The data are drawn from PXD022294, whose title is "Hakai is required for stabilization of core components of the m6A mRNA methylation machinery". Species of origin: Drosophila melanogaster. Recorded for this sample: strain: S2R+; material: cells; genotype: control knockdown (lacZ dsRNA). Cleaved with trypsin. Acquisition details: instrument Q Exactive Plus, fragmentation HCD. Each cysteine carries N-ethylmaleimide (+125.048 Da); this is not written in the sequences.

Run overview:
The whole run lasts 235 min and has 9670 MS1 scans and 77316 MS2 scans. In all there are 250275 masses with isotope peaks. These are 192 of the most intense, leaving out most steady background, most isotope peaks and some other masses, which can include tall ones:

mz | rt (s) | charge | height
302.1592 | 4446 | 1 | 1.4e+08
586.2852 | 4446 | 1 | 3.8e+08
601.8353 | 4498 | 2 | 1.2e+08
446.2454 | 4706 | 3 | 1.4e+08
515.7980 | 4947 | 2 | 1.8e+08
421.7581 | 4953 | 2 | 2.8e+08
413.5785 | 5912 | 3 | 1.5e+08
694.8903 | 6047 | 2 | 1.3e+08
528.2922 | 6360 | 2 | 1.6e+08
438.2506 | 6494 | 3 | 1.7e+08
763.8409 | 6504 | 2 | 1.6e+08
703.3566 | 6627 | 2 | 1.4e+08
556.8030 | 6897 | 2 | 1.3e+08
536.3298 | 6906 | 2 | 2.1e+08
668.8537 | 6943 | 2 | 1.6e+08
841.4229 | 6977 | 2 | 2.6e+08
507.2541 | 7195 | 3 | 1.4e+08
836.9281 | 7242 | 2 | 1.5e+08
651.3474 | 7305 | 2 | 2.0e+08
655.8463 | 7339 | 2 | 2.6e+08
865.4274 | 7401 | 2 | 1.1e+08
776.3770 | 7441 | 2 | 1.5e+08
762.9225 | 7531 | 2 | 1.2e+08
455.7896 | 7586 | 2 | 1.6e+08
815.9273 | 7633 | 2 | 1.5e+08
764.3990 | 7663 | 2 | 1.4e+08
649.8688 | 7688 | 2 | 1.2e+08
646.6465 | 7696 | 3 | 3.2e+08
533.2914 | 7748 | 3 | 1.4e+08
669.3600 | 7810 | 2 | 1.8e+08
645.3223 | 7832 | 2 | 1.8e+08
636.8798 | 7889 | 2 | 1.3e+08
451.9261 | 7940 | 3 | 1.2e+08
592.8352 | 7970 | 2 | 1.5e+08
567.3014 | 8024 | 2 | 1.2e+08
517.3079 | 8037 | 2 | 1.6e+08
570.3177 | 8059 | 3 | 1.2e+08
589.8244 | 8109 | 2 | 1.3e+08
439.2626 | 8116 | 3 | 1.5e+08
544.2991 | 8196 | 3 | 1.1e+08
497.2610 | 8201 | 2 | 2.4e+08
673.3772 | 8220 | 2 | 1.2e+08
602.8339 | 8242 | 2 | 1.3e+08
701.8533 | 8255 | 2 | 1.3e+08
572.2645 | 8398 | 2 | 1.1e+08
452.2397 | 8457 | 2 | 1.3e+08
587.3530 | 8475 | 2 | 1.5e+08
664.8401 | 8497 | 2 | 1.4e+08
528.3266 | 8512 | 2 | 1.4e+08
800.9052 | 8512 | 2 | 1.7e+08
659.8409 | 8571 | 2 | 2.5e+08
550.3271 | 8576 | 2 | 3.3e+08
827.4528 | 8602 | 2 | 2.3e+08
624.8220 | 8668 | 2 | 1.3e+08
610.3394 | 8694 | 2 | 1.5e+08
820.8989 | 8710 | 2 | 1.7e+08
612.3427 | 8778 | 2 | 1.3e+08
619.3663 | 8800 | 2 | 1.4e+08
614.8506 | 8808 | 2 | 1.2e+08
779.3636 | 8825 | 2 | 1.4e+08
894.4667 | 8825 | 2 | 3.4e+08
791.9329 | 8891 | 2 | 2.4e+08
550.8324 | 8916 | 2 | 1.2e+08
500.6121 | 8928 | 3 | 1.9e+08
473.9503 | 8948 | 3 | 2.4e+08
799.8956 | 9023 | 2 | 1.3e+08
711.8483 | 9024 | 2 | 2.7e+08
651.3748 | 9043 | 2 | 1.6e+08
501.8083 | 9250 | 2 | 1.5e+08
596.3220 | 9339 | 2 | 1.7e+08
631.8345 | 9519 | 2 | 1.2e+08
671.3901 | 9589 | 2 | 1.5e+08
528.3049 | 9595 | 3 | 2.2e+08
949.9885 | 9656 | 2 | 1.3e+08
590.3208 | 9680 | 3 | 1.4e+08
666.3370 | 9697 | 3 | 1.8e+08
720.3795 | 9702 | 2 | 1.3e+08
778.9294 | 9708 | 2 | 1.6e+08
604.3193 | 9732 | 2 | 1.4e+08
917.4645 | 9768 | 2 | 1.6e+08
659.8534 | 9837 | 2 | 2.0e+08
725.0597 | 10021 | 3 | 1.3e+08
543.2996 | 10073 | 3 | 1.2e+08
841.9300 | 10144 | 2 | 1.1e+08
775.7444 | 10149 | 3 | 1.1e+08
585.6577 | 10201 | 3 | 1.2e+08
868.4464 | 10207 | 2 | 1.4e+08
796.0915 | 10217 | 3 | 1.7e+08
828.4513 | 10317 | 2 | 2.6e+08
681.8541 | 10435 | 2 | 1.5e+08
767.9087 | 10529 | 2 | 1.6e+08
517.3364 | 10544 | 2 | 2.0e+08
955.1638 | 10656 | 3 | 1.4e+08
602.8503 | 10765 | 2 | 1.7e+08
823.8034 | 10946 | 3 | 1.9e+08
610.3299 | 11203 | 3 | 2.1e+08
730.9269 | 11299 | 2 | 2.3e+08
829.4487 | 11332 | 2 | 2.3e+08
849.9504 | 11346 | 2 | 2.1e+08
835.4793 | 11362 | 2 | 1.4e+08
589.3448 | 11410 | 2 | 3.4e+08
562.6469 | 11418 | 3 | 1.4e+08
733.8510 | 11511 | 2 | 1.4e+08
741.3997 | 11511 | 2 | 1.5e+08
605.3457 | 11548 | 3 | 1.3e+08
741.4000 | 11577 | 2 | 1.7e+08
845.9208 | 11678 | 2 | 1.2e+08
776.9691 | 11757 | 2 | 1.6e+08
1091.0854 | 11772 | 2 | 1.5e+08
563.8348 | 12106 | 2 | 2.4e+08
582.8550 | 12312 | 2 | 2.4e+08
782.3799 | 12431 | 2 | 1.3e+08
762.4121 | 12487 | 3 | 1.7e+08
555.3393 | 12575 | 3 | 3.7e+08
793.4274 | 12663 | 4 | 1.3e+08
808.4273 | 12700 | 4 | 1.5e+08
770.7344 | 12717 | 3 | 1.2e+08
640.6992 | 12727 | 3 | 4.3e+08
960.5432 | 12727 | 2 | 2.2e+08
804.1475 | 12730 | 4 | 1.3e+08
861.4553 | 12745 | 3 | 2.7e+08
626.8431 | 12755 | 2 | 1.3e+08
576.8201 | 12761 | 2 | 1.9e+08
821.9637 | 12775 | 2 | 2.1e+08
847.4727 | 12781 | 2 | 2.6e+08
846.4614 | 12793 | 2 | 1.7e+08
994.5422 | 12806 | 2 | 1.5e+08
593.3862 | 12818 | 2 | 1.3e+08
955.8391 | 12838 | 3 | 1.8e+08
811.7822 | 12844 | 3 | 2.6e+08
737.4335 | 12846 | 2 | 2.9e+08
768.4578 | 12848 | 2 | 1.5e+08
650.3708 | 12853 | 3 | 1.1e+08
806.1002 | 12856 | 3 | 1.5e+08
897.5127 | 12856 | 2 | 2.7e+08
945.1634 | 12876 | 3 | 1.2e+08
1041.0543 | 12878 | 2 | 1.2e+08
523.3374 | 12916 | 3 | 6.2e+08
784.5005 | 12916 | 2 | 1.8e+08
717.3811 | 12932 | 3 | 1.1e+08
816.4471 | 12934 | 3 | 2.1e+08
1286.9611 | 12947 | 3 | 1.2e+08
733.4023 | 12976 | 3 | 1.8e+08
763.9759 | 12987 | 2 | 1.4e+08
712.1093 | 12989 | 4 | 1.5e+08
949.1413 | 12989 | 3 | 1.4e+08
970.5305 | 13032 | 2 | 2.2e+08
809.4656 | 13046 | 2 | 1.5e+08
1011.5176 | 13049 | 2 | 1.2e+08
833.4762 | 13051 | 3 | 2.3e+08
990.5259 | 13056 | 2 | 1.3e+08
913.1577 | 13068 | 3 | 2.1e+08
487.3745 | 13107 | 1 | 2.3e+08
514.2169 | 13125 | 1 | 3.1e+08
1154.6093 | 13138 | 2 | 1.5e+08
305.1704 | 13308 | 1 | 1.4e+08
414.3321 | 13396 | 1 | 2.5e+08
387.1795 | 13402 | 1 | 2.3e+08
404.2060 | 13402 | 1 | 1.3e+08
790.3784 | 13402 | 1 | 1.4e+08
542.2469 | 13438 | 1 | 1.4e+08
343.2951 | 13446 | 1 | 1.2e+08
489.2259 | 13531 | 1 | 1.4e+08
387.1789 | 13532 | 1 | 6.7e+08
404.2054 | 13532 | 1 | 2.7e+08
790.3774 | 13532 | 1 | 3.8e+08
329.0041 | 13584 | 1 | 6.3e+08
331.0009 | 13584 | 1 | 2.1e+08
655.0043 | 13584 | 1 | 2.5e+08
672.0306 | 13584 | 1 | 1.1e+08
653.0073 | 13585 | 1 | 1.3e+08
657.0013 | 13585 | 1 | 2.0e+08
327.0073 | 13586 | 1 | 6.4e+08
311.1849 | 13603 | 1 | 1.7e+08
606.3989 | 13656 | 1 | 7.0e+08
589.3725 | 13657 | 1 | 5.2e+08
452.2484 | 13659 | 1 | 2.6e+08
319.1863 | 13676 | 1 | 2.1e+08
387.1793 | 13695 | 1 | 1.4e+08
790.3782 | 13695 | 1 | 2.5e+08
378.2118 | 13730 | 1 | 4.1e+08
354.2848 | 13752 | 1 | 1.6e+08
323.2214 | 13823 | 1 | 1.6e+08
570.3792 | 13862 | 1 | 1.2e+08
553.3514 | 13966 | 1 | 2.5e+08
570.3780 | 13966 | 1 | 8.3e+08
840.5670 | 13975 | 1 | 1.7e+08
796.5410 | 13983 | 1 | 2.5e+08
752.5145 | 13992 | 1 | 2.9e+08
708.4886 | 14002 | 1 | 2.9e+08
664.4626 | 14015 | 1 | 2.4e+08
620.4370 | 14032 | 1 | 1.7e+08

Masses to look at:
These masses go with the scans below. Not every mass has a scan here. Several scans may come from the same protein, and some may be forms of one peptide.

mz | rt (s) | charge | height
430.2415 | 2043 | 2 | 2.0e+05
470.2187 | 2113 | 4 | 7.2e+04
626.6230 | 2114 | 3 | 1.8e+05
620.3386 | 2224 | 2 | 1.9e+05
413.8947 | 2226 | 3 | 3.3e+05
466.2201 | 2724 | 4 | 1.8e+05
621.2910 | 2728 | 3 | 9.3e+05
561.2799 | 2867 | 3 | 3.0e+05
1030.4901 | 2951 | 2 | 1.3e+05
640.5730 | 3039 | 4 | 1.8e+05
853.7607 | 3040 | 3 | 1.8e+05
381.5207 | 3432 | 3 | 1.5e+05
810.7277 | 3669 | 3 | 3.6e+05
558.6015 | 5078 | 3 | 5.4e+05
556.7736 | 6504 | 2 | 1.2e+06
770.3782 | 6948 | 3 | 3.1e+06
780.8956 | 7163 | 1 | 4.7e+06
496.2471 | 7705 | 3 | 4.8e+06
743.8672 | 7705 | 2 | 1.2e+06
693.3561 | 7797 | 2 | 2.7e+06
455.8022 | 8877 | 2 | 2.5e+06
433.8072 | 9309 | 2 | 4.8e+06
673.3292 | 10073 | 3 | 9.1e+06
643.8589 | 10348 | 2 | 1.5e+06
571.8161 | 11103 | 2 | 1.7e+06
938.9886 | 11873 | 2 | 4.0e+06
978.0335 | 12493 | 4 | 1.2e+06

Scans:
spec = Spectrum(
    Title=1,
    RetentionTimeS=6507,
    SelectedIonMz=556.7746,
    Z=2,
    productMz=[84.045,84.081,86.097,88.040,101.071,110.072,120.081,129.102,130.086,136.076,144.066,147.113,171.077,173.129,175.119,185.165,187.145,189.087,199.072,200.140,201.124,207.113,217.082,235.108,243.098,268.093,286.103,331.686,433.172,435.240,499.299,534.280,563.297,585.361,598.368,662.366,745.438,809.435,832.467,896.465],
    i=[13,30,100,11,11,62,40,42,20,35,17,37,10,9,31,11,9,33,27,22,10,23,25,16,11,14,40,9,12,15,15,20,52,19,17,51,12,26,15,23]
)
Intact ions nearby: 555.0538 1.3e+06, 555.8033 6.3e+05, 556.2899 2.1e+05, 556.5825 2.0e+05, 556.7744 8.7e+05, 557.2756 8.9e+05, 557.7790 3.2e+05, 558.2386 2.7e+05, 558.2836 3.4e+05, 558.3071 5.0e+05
Proposed peptide: DTSFVQM[Oxidation]LR
Conf.: 99%
Protein: Nucleolar protein 14 homolog (l(3)07882, Q9VEJ2)
Identified fragments: 175.119 -> y1, 435.240 -> y3, 563.297 -> y4, 662.366 -> y5, 331.686 -> y5²⁺, 809.435 -> y6, 896.465 -> y7, 217.082 -> b2, 499.299 -> y4-CH4SO, 598.368 -> y5-CH4SO, 745.438 -> y6-CH4SO, 832.467 -> y7-CH4SO, 199.072 -> b2-H2O, 286.103 -> b3-H2O, 433.172 -> b4-H2O, 88.040 -> a1, 189.087 -> a2, 207.113 -> internal-SF-CO, 235.108 -> internal-SF, 84.045 -> imm Q-NH3, 86.097 -> imm L/I, 101.071 -> imm Q, 120.081 -> imm F

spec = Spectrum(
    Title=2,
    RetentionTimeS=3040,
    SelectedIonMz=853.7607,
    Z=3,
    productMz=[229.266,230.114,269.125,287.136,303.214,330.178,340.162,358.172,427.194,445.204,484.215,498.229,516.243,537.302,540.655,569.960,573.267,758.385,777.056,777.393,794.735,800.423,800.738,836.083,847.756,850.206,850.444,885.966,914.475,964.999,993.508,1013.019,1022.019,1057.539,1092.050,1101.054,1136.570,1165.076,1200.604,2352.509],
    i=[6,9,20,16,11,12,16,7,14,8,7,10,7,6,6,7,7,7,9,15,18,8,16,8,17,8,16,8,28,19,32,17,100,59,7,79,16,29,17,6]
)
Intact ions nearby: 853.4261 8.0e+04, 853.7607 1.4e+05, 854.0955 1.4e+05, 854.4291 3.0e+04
Proposed peptide: SAAGASAGGTGATTGGGGATGGGGPVRVDRK selected as M+1
Conf.: 90%
Protein: Protein wings apart-like (wapl, Q9W517)
Identified fragments: 303.214 -> y2, 850.444 -> y19²⁺, 885.966 -> y20²⁺, 914.475 -> y21²⁺, 964.999 -> y22²⁺, 993.508 -> y23²⁺, 1022.019 -> y24²⁺, 1057.539 -> y25²⁺, 1101.054 -> y26²⁺, 1136.570 -> y27²⁺, 1165.076 -> y28²⁺, 777.056 -> y28³⁺, 1200.604 -> y29²⁺, 800.738 -> y29³⁺, 230.114 -> b3, 287.136 -> b4, 358.172 -> b5, 445.204 -> b6, 516.243 -> b7, 573.267 -> b8, 1013.019 -> y24-H2O²⁺, 1092.050 -> y26-H2O²⁺, 269.125 -> b4-H2O, 340.162 -> b5-H2O, 427.194 -> b6-H2O, 498.229 -> b7-H2O, 330.178 -> a5, 847.756 -> p-NH3³⁺, 777.393 -> y28³⁺ iso1

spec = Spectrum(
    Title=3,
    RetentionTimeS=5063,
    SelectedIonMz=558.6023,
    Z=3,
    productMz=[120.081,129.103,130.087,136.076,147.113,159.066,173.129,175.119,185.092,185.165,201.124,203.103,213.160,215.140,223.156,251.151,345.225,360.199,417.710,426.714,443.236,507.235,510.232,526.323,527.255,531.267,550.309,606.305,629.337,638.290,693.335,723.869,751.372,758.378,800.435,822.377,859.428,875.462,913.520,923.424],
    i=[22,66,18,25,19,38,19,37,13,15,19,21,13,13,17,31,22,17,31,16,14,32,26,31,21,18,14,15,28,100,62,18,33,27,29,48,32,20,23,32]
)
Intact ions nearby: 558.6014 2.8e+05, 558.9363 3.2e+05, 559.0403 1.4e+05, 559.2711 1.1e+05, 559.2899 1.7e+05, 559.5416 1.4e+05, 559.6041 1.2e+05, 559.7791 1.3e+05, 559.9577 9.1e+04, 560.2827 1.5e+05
Proposed peptide: HLSGDQLTESVM[Oxidation]NAR
Conf.: 99%
Protein: Nucleolar protein 14 homolog (l(3)07882, Q9VEJ2)
Identified fragments: 175.119 -> y1, 360.199 -> y3, 507.235 -> y4, 606.305 -> y5, 693.335 -> y6, 822.377 -> y7, 923.424 -> y8, 251.151 -> b2, 510.232 -> b5, 638.290 -> b6, 751.372 -> b7, 426.714 -> b8²⁺, 443.236 -> y4-CH4SO, 629.337 -> y6-CH4SO, 758.378 -> y7-CH4SO, 859.428 -> y8-CH4SO, 417.710 -> b8-H2O²⁺, 223.156 -> a2, 173.129 -> internal-LS-CO, 201.124 -> internal-LS, 215.140 -> internal-LT

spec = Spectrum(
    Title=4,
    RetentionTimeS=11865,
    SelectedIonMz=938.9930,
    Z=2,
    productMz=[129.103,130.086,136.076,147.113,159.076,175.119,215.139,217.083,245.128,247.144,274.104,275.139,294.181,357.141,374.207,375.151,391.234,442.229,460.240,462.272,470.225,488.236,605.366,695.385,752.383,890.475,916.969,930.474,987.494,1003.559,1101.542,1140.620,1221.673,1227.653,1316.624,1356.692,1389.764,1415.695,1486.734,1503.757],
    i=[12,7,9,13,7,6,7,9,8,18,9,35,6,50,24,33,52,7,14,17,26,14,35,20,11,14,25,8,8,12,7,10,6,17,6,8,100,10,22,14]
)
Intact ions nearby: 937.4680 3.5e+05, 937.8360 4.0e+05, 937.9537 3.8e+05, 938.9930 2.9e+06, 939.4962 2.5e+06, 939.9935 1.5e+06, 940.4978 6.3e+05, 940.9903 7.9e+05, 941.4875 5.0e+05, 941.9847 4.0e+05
Proposed peptide: SADTIPASLDTSIPFTIK
Conf.: 90%
Protein: Nucleolar protein 14 homolog (l(3)07882, Q9VEJ2)
Identified fragments: 147.113 -> y1, 605.366 -> y5, 1221.673 -> y11, 1389.764 -> y13, 695.385 -> y13²⁺, 159.076 -> b2, 274.104 -> b3, 375.151 -> b4, 488.236 -> b5, 129.103 -> y1-H2O, 130.086 -> y1-NH3, 357.141 -> b4-H2O, 470.225 -> b5-H2O, 460.240 -> a5, 215.139 -> internal-TI, 217.083 -> internal-DT, 245.128 -> internal-PF

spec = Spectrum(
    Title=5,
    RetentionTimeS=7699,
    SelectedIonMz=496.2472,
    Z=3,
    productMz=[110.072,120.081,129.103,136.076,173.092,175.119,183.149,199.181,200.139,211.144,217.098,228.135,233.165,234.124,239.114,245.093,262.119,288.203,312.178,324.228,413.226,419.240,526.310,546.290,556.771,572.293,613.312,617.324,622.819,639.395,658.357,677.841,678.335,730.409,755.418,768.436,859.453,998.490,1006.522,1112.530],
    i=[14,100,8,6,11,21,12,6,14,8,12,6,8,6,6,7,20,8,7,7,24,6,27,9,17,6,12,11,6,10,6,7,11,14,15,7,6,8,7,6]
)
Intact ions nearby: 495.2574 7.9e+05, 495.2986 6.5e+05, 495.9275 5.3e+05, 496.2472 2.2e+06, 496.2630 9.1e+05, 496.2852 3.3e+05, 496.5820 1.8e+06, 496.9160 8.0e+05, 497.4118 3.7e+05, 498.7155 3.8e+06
Proposed peptide: FNLNDDELLTHR
Conf.: 99%
Protein: Nucleolar protein 14 homolog (l(3)07882, Q9VEJ2)
Identified fragments: 175.119 -> y1, 312.178 -> y2, 413.226 -> y3, 526.310 -> y4, 639.395 -> y5, 768.436 -> y6, 998.490 -> y8, 1112.530 -> y9, 556.771 -> y9²⁺, 613.312 -> y10²⁺, 262.119 -> b2, 245.093 -> b2-NH3, 234.124 -> a2, 200.139 -> internal-NL-CO, 228.135 -> internal-NL, 239.114 -> internal-TH, 110.072 -> imm H, 120.081 -> imm F

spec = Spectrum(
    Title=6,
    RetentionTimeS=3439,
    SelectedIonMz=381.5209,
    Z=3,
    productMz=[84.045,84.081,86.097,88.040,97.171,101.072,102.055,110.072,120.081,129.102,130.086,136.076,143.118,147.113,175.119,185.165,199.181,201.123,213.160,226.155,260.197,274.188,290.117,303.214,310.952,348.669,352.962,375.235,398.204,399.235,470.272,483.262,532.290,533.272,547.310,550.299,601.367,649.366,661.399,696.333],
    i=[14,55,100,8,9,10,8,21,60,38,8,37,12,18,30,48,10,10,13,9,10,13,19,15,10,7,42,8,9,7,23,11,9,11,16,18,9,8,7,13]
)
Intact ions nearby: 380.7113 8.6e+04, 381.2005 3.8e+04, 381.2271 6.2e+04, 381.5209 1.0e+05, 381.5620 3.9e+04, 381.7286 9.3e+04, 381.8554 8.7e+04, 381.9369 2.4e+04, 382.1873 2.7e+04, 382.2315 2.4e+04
Proposed peptide: FEAVYDDKR
Conf.: 99%
Protein: Nucleolar protein 14 homolog (l(3)07882, Q9VEJ2)
Identified fragments: 175.119 -> y1, 303.214 -> y2, 533.272 -> y4, 696.333 -> y5, 348.669 -> y5²⁺, 398.204 -> y6²⁺, 84.045 -> imm E-H2O, 84.081 -> imm K-NH3, 88.040 -> imm D, 102.055 -> imm E, 120.081 -> imm F, 136.076 -> imm Y

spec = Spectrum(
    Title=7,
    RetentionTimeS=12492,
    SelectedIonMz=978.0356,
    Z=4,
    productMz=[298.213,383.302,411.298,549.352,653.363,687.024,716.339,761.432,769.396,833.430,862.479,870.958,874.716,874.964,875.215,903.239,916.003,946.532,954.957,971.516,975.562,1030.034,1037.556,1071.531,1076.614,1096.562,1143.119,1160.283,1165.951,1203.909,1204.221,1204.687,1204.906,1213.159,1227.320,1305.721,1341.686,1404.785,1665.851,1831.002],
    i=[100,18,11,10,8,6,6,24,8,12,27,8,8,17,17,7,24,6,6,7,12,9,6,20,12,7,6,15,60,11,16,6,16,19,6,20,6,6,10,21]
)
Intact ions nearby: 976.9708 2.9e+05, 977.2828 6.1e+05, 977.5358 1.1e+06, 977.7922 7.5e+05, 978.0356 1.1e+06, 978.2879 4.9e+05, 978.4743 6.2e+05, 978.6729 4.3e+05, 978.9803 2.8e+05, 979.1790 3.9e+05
Proposed peptide: LLALPANTESTKLEPQQLQPTDLVTQTITPDFKVR selected as M+3
Conf.: 55%
Other contenders: LLALPAN[Deamidated]TESTKLEPQQLQPTDLVTQTITPDFKVR selected as M+2 (confidence 35%)
Either deamidation, or the instrument picked a heavier isotope.
Protein: Nucleolar protein 14 homolog (l(3)07882, Q9VEJ2)
Identified fragments (first sequence): 549.352 -> y4, 761.432 -> y6, 862.479 -> y7, 975.562 -> y8, 1076.614 -> y9, 1305.721 -> y11, 653.363 -> y11²⁺, 1404.785 -> y12, 1831.002 -> y16, 916.003 -> y16²⁺, 1213.159 -> y21²⁺, 1165.951 -> y31³⁺, 1227.320 -> y33³⁺, 298.213 -> b3, 411.298 -> b4, 971.516 -> y17-NH3²⁺, 383.302 -> a4

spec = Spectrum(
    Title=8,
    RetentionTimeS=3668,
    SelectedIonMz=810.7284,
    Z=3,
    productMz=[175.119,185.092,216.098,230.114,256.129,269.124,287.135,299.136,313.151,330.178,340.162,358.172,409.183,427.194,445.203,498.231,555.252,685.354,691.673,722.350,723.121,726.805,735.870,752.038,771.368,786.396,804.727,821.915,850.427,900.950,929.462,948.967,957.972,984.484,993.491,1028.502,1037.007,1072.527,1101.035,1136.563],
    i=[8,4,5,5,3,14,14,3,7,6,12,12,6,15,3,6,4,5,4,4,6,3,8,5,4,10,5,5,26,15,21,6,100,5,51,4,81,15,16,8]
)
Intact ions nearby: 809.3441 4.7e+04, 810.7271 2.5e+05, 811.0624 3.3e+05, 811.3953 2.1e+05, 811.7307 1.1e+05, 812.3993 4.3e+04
Proposed peptide: SAAGASAGGTGATTGGGGATGGGGPVRVDR
Conf.: 90%
Protein: Protein wings apart-like (wapl, Q9W517)
Identified fragments: 175.119 -> y1, 685.354 -> y16²⁺, 735.870 -> y17²⁺, 786.396 -> y18²⁺, 821.915 -> y19²⁺, 850.427 -> y20²⁺, 900.950 -> y21²⁺, 929.462 -> y22²⁺, 957.972 -> y23²⁺, 993.491 -> y24²⁺, 1037.007 -> y25²⁺, 1072.527 -> y26²⁺, 1101.035 -> y27²⁺, 1136.563 -> y28²⁺, 230.114 -> b3, 287.135 -> b4, 358.172 -> b5, 445.203 -> b6, 948.967 -> y23-H2O²⁺, 984.484 -> y24-H2O²⁺, 1028.502 -> y25-NH3²⁺, 269.124 -> b4-H2O, 340.162 -> b5-H2O, 427.194 -> b6-H2O, 498.231 -> b7-H2O, 555.252 -> b8-H2O, 330.178 -> a5, 804.727 -> p-H2O³⁺, 216.098 -> internal-GAS

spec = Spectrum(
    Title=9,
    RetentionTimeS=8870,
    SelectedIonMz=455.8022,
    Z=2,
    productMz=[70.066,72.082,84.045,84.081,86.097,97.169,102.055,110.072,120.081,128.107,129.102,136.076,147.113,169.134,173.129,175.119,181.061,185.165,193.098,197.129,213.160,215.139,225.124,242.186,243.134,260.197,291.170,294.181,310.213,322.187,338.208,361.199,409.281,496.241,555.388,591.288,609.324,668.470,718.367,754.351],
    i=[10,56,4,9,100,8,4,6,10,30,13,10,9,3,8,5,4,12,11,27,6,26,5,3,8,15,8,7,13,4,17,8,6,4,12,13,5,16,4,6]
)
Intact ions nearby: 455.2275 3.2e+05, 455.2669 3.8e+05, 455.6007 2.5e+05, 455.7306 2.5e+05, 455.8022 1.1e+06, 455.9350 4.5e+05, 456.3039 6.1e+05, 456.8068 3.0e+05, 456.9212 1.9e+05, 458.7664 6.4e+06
Proposed peptide: ELLVPVLK
Conf.: 60%
Protein: Protein wings apart-like (wapl, Q9W517), if the peptide is right
Identified fragments: 147.113 -> y1, 260.197 -> y2, 555.388 -> y5, 668.470 -> y6, 243.134 -> b2, 129.102 -> y1-H2O, 242.186 -> y2-H2O, 225.124 -> b2-H2O, 338.208 -> b3-H2O, 102.055 -> a1, 215.139 -> a2, 169.134 -> internal-VP-CO, 185.165 -> internal-LV-CO, 197.129 -> internal-VP, 213.160 -> internal-LV, 310.213 -> internal-LVP, 409.281 -> internal-LVPV, 70.066 -> imm P, 72.082 -> imm V, 84.045 -> imm E-H2O, 84.081 -> imm K-NH3, 86.097 -> imm L/I

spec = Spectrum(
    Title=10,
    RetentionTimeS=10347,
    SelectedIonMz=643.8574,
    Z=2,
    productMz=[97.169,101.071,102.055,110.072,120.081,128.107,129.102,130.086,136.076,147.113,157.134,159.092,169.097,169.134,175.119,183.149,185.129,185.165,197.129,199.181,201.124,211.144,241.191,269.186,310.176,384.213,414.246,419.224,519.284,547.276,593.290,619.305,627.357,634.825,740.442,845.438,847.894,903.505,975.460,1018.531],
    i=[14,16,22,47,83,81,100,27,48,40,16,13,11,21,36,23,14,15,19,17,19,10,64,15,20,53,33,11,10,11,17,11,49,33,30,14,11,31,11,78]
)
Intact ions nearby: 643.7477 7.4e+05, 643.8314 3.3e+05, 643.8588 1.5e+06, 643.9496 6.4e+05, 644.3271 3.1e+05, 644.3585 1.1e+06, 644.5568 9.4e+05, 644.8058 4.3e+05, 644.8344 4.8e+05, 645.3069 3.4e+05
Proposed peptide: no reliable match

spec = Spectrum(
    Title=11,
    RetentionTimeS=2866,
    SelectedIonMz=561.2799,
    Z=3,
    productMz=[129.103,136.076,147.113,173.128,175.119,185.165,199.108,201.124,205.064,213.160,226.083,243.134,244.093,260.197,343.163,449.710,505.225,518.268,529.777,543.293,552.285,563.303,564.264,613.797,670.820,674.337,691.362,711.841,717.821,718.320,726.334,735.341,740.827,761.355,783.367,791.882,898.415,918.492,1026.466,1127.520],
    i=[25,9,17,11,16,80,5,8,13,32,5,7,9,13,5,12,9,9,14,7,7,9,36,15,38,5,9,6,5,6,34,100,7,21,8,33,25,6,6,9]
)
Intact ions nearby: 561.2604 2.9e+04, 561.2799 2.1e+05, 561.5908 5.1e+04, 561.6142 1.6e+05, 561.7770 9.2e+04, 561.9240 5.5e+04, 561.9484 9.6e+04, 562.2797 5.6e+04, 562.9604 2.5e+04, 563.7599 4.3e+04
Proposed peptide: VLENVTQHNETNQR
Conf.: 99%
Protein: Protein wings apart-like (wapl, Q9W517)
Identified fragments: 175.119 -> y1, 518.268 -> y4, 761.355 -> y6, 898.415 -> y7, 449.710 -> y7²⁺, 1026.466 -> y8, 1127.520 -> y9, 564.264 -> y9²⁺, 613.797 -> y10²⁺, 670.820 -> y11²⁺, 735.341 -> y12²⁺, 791.882 -> y13²⁺, 213.160 -> b2, 505.225 -> y8-NH3²⁺, 726.334 -> y12-H2O²⁺, 783.367 -> y13-NH3²⁺, 185.165 -> a2, 173.128 -> internal-VT-CO, 201.124 -> internal-VT, 226.083 -> internal-EN-H2O, 243.134 -> internal-LE, 244.093 -> internal-EN, 343.163 -> internal-ENV

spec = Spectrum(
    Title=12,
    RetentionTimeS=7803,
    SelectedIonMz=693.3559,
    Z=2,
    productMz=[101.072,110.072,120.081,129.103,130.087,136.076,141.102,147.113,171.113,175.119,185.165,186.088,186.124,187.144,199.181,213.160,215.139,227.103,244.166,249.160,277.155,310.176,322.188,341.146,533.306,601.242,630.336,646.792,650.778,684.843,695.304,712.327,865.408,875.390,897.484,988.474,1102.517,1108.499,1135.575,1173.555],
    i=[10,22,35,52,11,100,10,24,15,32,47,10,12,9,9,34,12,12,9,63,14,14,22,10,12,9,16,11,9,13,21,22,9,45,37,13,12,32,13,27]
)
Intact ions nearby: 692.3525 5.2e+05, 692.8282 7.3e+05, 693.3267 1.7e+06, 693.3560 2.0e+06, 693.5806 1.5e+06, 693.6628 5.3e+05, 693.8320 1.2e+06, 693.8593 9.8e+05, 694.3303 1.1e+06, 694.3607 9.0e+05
Proposed peptide: LVANLYSTSDFR
Conf.: 99%
Protein: Nucleolar protein 14 homolog (l(3)07882, Q9VEJ2)
Identified fragments: 175.119 -> y1, 322.188 -> y2, 712.327 -> y6, 875.390 -> y7, 988.474 -> y8, 1102.517 -> y9, 1173.555 -> y10, 213.160 -> b2, 695.304 -> y6-NH3, 185.165 -> a2, 684.843 -> p-NH3²⁺, 171.113 -> internal-VA, 186.088 -> internal-AN, 249.160 -> internal-LY-CO, 277.155 -> internal-LY, 120.081 -> imm F, 136.076 -> imm Y

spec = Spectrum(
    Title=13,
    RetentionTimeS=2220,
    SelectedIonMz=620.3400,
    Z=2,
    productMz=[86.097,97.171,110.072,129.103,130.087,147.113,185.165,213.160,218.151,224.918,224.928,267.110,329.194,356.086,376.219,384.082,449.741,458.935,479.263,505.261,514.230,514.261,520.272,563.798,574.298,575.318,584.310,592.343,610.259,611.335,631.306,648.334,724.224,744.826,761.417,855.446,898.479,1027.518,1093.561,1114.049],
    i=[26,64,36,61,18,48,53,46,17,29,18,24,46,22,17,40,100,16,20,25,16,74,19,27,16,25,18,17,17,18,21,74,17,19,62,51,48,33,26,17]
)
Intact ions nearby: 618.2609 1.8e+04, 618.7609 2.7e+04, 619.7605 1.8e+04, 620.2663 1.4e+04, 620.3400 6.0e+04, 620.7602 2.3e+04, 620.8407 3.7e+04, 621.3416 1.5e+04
Proposed peptide: LVEHIQGSSAAK
Conf.: 99%
Protein: Integrin beta-PS (mys, P11584)
Identified fragments: 147.113 -> y1, 218.151 -> y2, 376.219 -> y4, 520.272 -> y6, 648.334 -> y7, 761.417 -> y8, 898.479 -> y9, 449.741 -> y9²⁺, 1027.518 -> y10, 514.261 -> y10²⁺, 563.798 -> y11²⁺, 213.160 -> b2, 479.263 -> b4, 592.343 -> b5, 1093.561 -> b11, 129.103 -> y1-H2O, 130.087 -> y1-NH3, 631.306 -> y7-NH3, 505.261 -> y10-H2O²⁺, 185.165 -> a2, 611.335 -> p-H2O²⁺, 267.110 -> internal-EH, 86.097 -> imm L/I, 110.072 -> imm H

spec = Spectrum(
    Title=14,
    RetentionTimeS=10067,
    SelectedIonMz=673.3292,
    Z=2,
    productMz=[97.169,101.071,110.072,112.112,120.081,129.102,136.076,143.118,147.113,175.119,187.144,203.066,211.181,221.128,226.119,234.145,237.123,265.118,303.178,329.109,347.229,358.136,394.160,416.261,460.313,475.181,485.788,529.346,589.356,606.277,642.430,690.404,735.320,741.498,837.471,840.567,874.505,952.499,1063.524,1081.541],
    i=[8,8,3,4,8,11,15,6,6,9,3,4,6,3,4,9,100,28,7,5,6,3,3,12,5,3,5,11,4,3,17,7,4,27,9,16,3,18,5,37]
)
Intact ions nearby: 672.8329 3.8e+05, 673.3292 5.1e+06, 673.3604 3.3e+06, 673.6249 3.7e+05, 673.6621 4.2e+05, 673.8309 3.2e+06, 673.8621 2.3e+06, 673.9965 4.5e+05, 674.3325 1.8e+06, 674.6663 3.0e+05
Proposed peptide: TYEDFTELLSK
Conf.: 99%
Protein: Nucleolar protein 14 homolog (l(3)07882, Q9VEJ2)
Identified fragments: 147.113 -> y1, 234.145 -> y2, 347.229 -> y3, 460.313 -> y4, 589.356 -> y5, 690.404 -> y6, 837.471 -> y7, 952.499 -> y8, 1081.541 -> y9, 265.118 -> b2, 394.160 -> b3, 129.102 -> y1-H2O, 1063.524 -> y9-H2O, 237.123 -> a2, 120.081 -> imm F, 136.076 -> imm Y

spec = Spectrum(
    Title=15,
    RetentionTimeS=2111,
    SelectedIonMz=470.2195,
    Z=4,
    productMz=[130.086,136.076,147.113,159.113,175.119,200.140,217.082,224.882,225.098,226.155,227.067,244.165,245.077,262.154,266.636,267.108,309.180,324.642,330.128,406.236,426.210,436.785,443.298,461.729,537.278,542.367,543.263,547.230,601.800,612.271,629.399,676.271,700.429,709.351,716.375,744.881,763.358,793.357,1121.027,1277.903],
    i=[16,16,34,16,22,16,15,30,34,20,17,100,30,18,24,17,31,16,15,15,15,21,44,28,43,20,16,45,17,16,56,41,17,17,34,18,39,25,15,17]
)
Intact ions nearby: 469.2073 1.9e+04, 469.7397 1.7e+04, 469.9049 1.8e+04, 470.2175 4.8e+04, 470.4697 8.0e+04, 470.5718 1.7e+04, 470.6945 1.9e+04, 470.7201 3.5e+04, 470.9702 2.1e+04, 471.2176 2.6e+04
Proposed peptide: M[Oxidation]RADGEEDEEASVAKPK
Conf.: 99%
Protein: Nucleolar protein 14 homolog (l(3)07882, Q9VEJ2)
Identified fragments: 147.113 -> y1, 244.165 -> y2, 443.298 -> y4, 542.367 -> y5, 629.399 -> y6, 700.429 -> y7, 537.278 -> y10²⁺, 601.800 -> y11²⁺, 547.230 -> b5, 676.271 -> b6, 130.086 -> y1-NH3, 226.155 -> y2-H2O, 406.236 -> y8-H2O²⁺, 426.210 -> b4-CH4SO, 612.271 -> b6-CH4SO, 330.128 -> b6-NH3²⁺, 200.140 -> internal-AK, 217.082 -> internal-ED-CO, 227.067 -> internal-ED-H2O, 245.077 -> internal-ED

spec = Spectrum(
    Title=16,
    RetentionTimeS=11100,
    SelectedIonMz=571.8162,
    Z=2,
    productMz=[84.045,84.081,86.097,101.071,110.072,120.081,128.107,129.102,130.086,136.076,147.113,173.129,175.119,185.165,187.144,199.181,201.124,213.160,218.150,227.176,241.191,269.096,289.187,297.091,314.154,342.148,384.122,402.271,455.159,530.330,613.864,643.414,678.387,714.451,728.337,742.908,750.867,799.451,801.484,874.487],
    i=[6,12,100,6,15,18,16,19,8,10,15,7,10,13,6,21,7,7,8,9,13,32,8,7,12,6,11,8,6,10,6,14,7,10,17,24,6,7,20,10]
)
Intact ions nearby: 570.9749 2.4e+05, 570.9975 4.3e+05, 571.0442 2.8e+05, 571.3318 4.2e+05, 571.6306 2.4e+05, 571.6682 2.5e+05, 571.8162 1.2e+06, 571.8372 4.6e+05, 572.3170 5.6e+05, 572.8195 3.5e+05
Proposed peptide: CLSALQLAAK
Conf.: 99%
Protein: Protein wings apart-like (wapl, Q9W517)
Identified fragments: 147.113 -> y1, 218.150 -> y2, 289.187 -> y3, 402.271 -> y4, 530.330 -> y5, 643.414 -> y6, 714.451 -> y7, 801.484 -> y8, 342.148 -> b2, 129.102 -> y1-H2O, 130.086 -> y1-NH3, 201.124 -> y2-NH3, 314.154 -> a2, 84.045 -> imm Q-NH3, 84.081 -> imm K-NH3, 86.097 -> imm L/I, 101.071 -> imm Q

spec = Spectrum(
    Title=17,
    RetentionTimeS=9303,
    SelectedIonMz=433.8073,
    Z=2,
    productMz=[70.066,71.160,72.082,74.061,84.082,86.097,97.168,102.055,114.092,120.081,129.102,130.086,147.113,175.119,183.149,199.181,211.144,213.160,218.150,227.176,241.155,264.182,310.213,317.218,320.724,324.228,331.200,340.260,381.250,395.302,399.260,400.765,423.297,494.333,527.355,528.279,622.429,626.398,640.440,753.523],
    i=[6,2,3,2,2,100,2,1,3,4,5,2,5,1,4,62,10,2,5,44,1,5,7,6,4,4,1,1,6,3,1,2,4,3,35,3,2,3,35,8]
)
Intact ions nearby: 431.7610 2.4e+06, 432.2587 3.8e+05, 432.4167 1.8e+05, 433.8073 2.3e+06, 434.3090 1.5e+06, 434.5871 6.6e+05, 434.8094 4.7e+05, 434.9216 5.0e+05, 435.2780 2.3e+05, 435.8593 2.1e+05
Proposed peptide: LLLPLVAK
Conf.: 99%
Protein: Nucleolar protein 14 homolog (l(3)07882, Q9VEJ2)
Identified fragments: 147.113 -> y1, 218.150 -> y2, 317.218 -> y3, 527.355 -> y5, 264.182 -> y5²⁺, 640.440 -> y6, 320.724 -> y6²⁺, 753.523 -> y7, 227.176 -> b2, 340.260 -> b3, 129.102 -> y1-H2O, 130.086 -> y1-NH3, 199.181 -> a2, 183.149 -> internal-LP-CO, 211.144 -> internal-LP, 213.160 -> internal-LV, 310.213 -> internal-PLV, 324.228 -> internal-LLP, 381.250 -> internal-PLVA, 423.297 -> internal-LPLV, 70.066 -> imm P, 72.082 -> imm V, 84.082 -> imm K-NH3, 86.097 -> imm L/I

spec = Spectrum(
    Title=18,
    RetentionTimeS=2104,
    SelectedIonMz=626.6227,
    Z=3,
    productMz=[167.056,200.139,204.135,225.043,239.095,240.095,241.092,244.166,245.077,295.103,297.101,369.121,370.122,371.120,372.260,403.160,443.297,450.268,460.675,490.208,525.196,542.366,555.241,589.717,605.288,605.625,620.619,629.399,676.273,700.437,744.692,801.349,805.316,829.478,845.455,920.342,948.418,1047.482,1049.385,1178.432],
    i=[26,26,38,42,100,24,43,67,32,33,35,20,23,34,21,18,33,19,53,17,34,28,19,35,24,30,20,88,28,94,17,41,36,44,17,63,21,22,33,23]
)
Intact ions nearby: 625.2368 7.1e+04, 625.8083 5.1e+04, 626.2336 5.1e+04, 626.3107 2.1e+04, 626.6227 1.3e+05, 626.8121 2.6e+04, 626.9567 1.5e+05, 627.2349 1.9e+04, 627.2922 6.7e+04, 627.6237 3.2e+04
Same neutral mass as scan 15, in a different charge state and at about the same time. The peaks in common include that scan's b6, y2, y4, y5, y6 and y7.
Proposed peptide: M[Oxidation]RADGEEDEEASVAKPK
Conf.: 99%
Protein: Nucleolar protein 14 homolog (l(3)07882, Q9VEJ2)
Identified fragments: 244.166 -> y2, 372.260 -> y3, 443.297 -> y4, 542.366 -> y5, 629.399 -> y6, 700.437 -> y7, 829.478 -> y8, 490.208 -> b4, 676.273 -> b6, 805.316 -> b7, 403.160 -> b7²⁺, 920.342 -> b8, 460.675 -> b8²⁺, 1049.385 -> b9, 525.196 -> b9²⁺, 1178.432 -> b10, 589.717 -> b10²⁺, 605.288 -> p-CH4SO³⁺, 620.619 -> p-H2O³⁺, 200.139 -> internal-AK, 245.077 -> internal-ED, 605.625 -> p-CH4SO³⁺ iso1

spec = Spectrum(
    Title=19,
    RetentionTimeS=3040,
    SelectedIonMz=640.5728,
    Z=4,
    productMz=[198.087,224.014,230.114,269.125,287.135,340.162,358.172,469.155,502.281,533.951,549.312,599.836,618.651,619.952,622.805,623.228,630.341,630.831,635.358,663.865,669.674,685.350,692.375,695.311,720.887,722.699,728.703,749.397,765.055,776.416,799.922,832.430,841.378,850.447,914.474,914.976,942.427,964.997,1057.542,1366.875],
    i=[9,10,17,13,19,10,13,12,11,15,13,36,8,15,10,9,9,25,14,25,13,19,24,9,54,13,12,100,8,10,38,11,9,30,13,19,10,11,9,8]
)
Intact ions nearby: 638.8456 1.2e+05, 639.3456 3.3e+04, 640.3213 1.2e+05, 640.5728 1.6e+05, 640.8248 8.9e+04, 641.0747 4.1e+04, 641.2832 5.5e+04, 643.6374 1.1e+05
Proposed peptide: SAAGASAGGTGATTGGGGATGGGGPVRVDRK selected as M+1
Conf.: 99%
Protein: Protein wings apart-like (wapl, Q9W517)
Identified fragments: 549.312 -> y11²⁺, 599.836 -> y12²⁺, 635.358 -> y13²⁺, 663.865 -> y14²⁺, 692.375 -> y15²⁺, 720.887 -> y16²⁺, 749.397 -> y17²⁺, 799.922 -> y18²⁺, 850.447 -> y19²⁺, 914.474 -> y21²⁺, 964.997 -> y22²⁺, 1057.542 -> y25²⁺, 230.114 -> b3, 287.135 -> b4, 358.172 -> b5, 269.125 -> b4-H2O, 340.162 -> b5-H2O, 841.378 -> b12-H2O, 942.427 -> b13-H2O, 914.976 -> y21²⁺ iso1

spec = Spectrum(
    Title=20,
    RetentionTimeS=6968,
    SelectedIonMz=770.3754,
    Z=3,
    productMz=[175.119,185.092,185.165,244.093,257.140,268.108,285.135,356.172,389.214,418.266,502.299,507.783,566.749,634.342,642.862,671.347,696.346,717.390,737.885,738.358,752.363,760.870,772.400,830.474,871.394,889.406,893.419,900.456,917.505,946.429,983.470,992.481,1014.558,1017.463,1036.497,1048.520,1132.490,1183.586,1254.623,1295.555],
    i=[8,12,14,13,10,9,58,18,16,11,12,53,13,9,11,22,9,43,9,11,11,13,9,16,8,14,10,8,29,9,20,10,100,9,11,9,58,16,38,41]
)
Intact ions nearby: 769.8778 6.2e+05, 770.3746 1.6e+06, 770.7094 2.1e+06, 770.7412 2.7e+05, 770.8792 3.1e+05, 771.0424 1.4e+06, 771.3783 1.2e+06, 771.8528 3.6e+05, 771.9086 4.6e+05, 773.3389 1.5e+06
Proposed peptide: GEYTHSTLQDYPSISQINQK
Conf.: 90%
Protein: Integrin beta-PS (mys, P11584)
Identified fragments: 389.214 -> y3, 502.299 -> y4, 717.390 -> y6, 830.474 -> y7, 917.505 -> y8, 1014.558 -> y9, 507.783 -> y9²⁺, 889.406 -> b8, 1017.463 -> b9, 1132.490 -> b10, 566.749 -> b10²⁺, 1295.555 -> b11, 871.394 -> b8-H2O, 185.092 -> internal-PS, 244.093 -> internal-QD

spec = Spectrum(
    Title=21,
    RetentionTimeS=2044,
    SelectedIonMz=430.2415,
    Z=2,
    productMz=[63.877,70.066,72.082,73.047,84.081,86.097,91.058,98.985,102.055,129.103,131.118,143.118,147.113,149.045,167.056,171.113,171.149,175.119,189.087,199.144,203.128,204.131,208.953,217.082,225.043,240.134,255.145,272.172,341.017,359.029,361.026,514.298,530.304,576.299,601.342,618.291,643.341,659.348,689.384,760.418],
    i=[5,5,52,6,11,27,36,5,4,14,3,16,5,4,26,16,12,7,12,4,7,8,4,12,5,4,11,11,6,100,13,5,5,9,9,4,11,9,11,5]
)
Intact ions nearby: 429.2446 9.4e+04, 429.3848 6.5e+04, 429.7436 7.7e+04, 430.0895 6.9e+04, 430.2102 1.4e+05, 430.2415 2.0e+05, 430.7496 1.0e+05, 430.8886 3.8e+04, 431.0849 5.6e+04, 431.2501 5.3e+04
Proposed peptide: GLLSQWR
Conf.: 35%
Protein: HDC19820 (HDC19820, Q6II42), if the peptide is right
Identified fragments: 175.119 -> y1, 576.299 -> y4, 689.384 -> y5, 171.113 -> b2, 143.118 -> a2, 86.097 -> imm L/I

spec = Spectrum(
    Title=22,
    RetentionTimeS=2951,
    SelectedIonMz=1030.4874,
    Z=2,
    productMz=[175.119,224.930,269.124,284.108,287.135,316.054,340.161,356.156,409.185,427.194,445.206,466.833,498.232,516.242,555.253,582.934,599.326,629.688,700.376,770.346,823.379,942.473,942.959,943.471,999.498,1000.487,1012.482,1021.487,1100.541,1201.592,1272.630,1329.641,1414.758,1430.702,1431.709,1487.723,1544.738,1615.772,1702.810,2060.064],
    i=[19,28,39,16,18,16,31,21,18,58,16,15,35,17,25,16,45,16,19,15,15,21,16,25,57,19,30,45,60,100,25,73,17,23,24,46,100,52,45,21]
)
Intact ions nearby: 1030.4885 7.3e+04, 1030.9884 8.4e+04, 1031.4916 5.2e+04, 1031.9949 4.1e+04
Compared with scan 8, the neutral mass is about 370.20 Da lighter. The peaks in common include scan 8's b4, b6 and y1.
Proposed peptide: SAAGASAGGTGATTGGGGATGGGGPVR
Conf.: 99%
Protein: Protein wings apart-like (wapl, Q9W517)
Identified fragments: 175.119 -> y1, 599.326 -> y7, 700.376 -> y8, 942.473 -> y12, 999.498 -> y13, 1100.541 -> y14, 1201.592 -> y15, 1272.630 -> y16, 1329.641 -> y17, 1430.702 -> y18, 1487.723 -> y19, 1544.738 -> y20, 1615.772 -> y21, 1702.810 -> y22, 287.135 -> b4, 445.206 -> b6, 516.242 -> b7, 269.124 -> b4-H2O, 340.161 -> b5-H2O, 427.194 -> b6-H2O, 498.232 -> b7-H2O, 555.253 -> b8-H2O, 770.346 -> b11-H2O, 1021.487 -> p-H2O²⁺, 943.471 -> y12 iso1, 1431.709 -> y18 iso1

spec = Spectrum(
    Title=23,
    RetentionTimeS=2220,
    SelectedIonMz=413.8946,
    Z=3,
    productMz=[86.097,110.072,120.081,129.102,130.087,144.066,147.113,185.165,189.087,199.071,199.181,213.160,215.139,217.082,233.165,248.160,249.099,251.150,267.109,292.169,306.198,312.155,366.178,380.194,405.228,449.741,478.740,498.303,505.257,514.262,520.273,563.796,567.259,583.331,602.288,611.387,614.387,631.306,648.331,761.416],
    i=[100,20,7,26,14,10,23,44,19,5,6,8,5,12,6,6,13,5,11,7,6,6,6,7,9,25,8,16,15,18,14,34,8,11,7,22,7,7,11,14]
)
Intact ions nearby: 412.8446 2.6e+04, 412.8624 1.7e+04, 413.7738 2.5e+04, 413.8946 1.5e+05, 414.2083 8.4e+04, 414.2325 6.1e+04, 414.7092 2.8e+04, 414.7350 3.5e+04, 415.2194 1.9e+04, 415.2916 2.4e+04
Same neutral mass as scan 13, in a different charge state and at about the same time. Shared peaks include that scan's b2, y1, y6, y7, y8, y9²⁺, y10²⁺ and y11²⁺.
Proposed peptide: LVEHIQGSSAAK
Conf.: 99%
Protein: Integrin beta-PS (mys, P11584)
Identified fragments: 147.113 -> y1, 520.273 -> y6, 648.331 -> y7, 761.416 -> y8, 449.741 -> y9²⁺, 514.262 -> y10²⁺, 563.796 -> y11²⁺, 213.160 -> b2, 129.102 -> y1-H2O, 130.087 -> y1-NH3, 631.306 -> y7-NH3, 505.257 -> y10-H2O²⁺, 185.165 -> a2, 249.099 -> internal-EH-H2O, 251.150 -> internal-HI, 267.109 -> internal-EH, 366.178 -> internal-VEH, 380.194 -> internal-EHI, 86.097 -> imm L/I, 110.072 -> imm H

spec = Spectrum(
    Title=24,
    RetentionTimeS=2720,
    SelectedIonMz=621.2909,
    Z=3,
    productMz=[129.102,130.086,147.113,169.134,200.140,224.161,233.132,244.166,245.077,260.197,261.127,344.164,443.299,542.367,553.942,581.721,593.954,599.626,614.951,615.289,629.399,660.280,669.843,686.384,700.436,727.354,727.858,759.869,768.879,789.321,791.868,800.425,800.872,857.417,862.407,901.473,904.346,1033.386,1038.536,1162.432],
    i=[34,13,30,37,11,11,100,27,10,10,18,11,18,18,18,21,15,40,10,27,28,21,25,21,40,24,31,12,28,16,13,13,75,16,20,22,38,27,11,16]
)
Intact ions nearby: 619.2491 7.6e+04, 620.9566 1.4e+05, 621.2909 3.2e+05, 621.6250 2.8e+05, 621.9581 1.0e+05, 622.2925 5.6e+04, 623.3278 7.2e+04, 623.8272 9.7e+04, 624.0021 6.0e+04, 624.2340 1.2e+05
Against scan 18, the neutral mass is about 16.00 Da lighter. The peaks in common include that scan's y2, y4, y5, y6 and y7. Shifted by that mass: that scan's b6 to 660.280, b7 to 789.321, b8 to 904.346, b9 to 1033.386, b10 to 1162.432.
Proposed peptide: MRADGEEDEEASVAKPK
Conf.: 99%
Protein: Nucleolar protein 14 homolog (l(3)07882, Q9VEJ2)
Identified fragments: 147.113 -> y1, 244.166 -> y2, 443.299 -> y4, 542.367 -> y5, 629.399 -> y6, 700.436 -> y7, 660.280 -> b6, 789.321 -> b7, 904.346 -> b8, 1033.386 -> b9, 1162.432 -> b10, 581.721 -> b10²⁺, 129.102 -> y1-H2O, 130.086 -> y1-NH3, 615.289 -> p-H2O³⁺

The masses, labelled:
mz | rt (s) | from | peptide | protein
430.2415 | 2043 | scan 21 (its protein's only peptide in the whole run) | GLLSQWR (only a guess) | HDC19820 (Q6II42), if the peptide is right (rests on one peptide)
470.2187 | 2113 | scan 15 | M[Oxidation]RADGEEDEEASVAKPK | l(3)07882
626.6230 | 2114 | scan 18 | M[Oxidation]RADGEEDEEASVAKPK | l(3)07882
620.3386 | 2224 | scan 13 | LVEHIQGSSAAK | mys
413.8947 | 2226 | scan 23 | LVEHIQGSSAAK | mys
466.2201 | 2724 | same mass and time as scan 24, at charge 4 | MRADGEEDEEASVAKPK | l(3)07882
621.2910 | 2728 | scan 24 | MRADGEEDEEASVAKPK | l(3)07882
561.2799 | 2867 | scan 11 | VLENVTQHNETNQR | wapl
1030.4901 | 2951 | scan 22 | SAAGASAGGTGATTGGGGATGGGGPVR | wapl
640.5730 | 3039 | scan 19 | SAAGASAGGTGATTGGGGATGGGGPVRVDRK selected as M+1 | wapl
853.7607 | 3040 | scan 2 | SAAGASAGGTGATTGGGGATGGGGPVRVDRK selected as M+1 | wapl
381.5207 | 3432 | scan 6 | FEAVYDDKR | l(3)07882
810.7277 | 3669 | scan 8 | SAAGASAGGTGATTGGGGATGGGGPVRVDR | wapl
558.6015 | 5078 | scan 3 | HLSGDQLTESVM[Oxidation]NAR | l(3)07882
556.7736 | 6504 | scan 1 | DTSFVQM[Oxidation]LR | l(3)07882
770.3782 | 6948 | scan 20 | GEYTHSTLQDYPSISQINQK | mys
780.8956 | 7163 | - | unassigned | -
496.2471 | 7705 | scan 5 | FNLNDDELLTHR | l(3)07882
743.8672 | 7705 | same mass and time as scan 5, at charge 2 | FNLNDDELLTHR | l(3)07882
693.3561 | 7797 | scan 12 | LVANLYSTSDFR | l(3)07882
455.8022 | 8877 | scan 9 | ELLVPVLK (uncertain) | wapl, if the peptide is right
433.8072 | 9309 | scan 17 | LLLPLVAK | l(3)07882
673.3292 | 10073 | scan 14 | TYEDFTELLSK | l(3)07882
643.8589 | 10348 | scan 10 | unassigned | -
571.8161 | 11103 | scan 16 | CLSALQLAAK | wapl
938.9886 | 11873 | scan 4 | SADTIPASLDTSIPFTIK | l(3)07882
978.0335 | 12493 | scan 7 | LLALPANTESTKLEPQQLQPTDLVTQTITPDFKVR selected as M+3 (uncertain) | l(3)07882

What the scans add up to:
- Scans 1, 3, 4, 5, 6, 7, 12, 14, 15, 17, 18 and 24: 10 peptides of Nucleolar protein 14 homolog (l(3)07882, Q9VEJ2). These scans cover residues 98-112, 130-141, 224-231, 290-306, 408-425, 429-439, 549-560, 645-679, 763-771 and 803-811 of its 852 residues.
- Scans 2, 8, 11, 16, 19 and 22: 5 peptides of Protein wings apart-like (wapl, Q9W517). These scans cover residues 1112-1142, 1189-1198 and 1381-1394 of its 1741 residues. Scan 9 may belong here too.
- Scans 13, 20 and 23: 2 peptides of Integrin beta-PS (mys, P11584). These scans cover residues 347-366 and 389-400 of its 846 residues.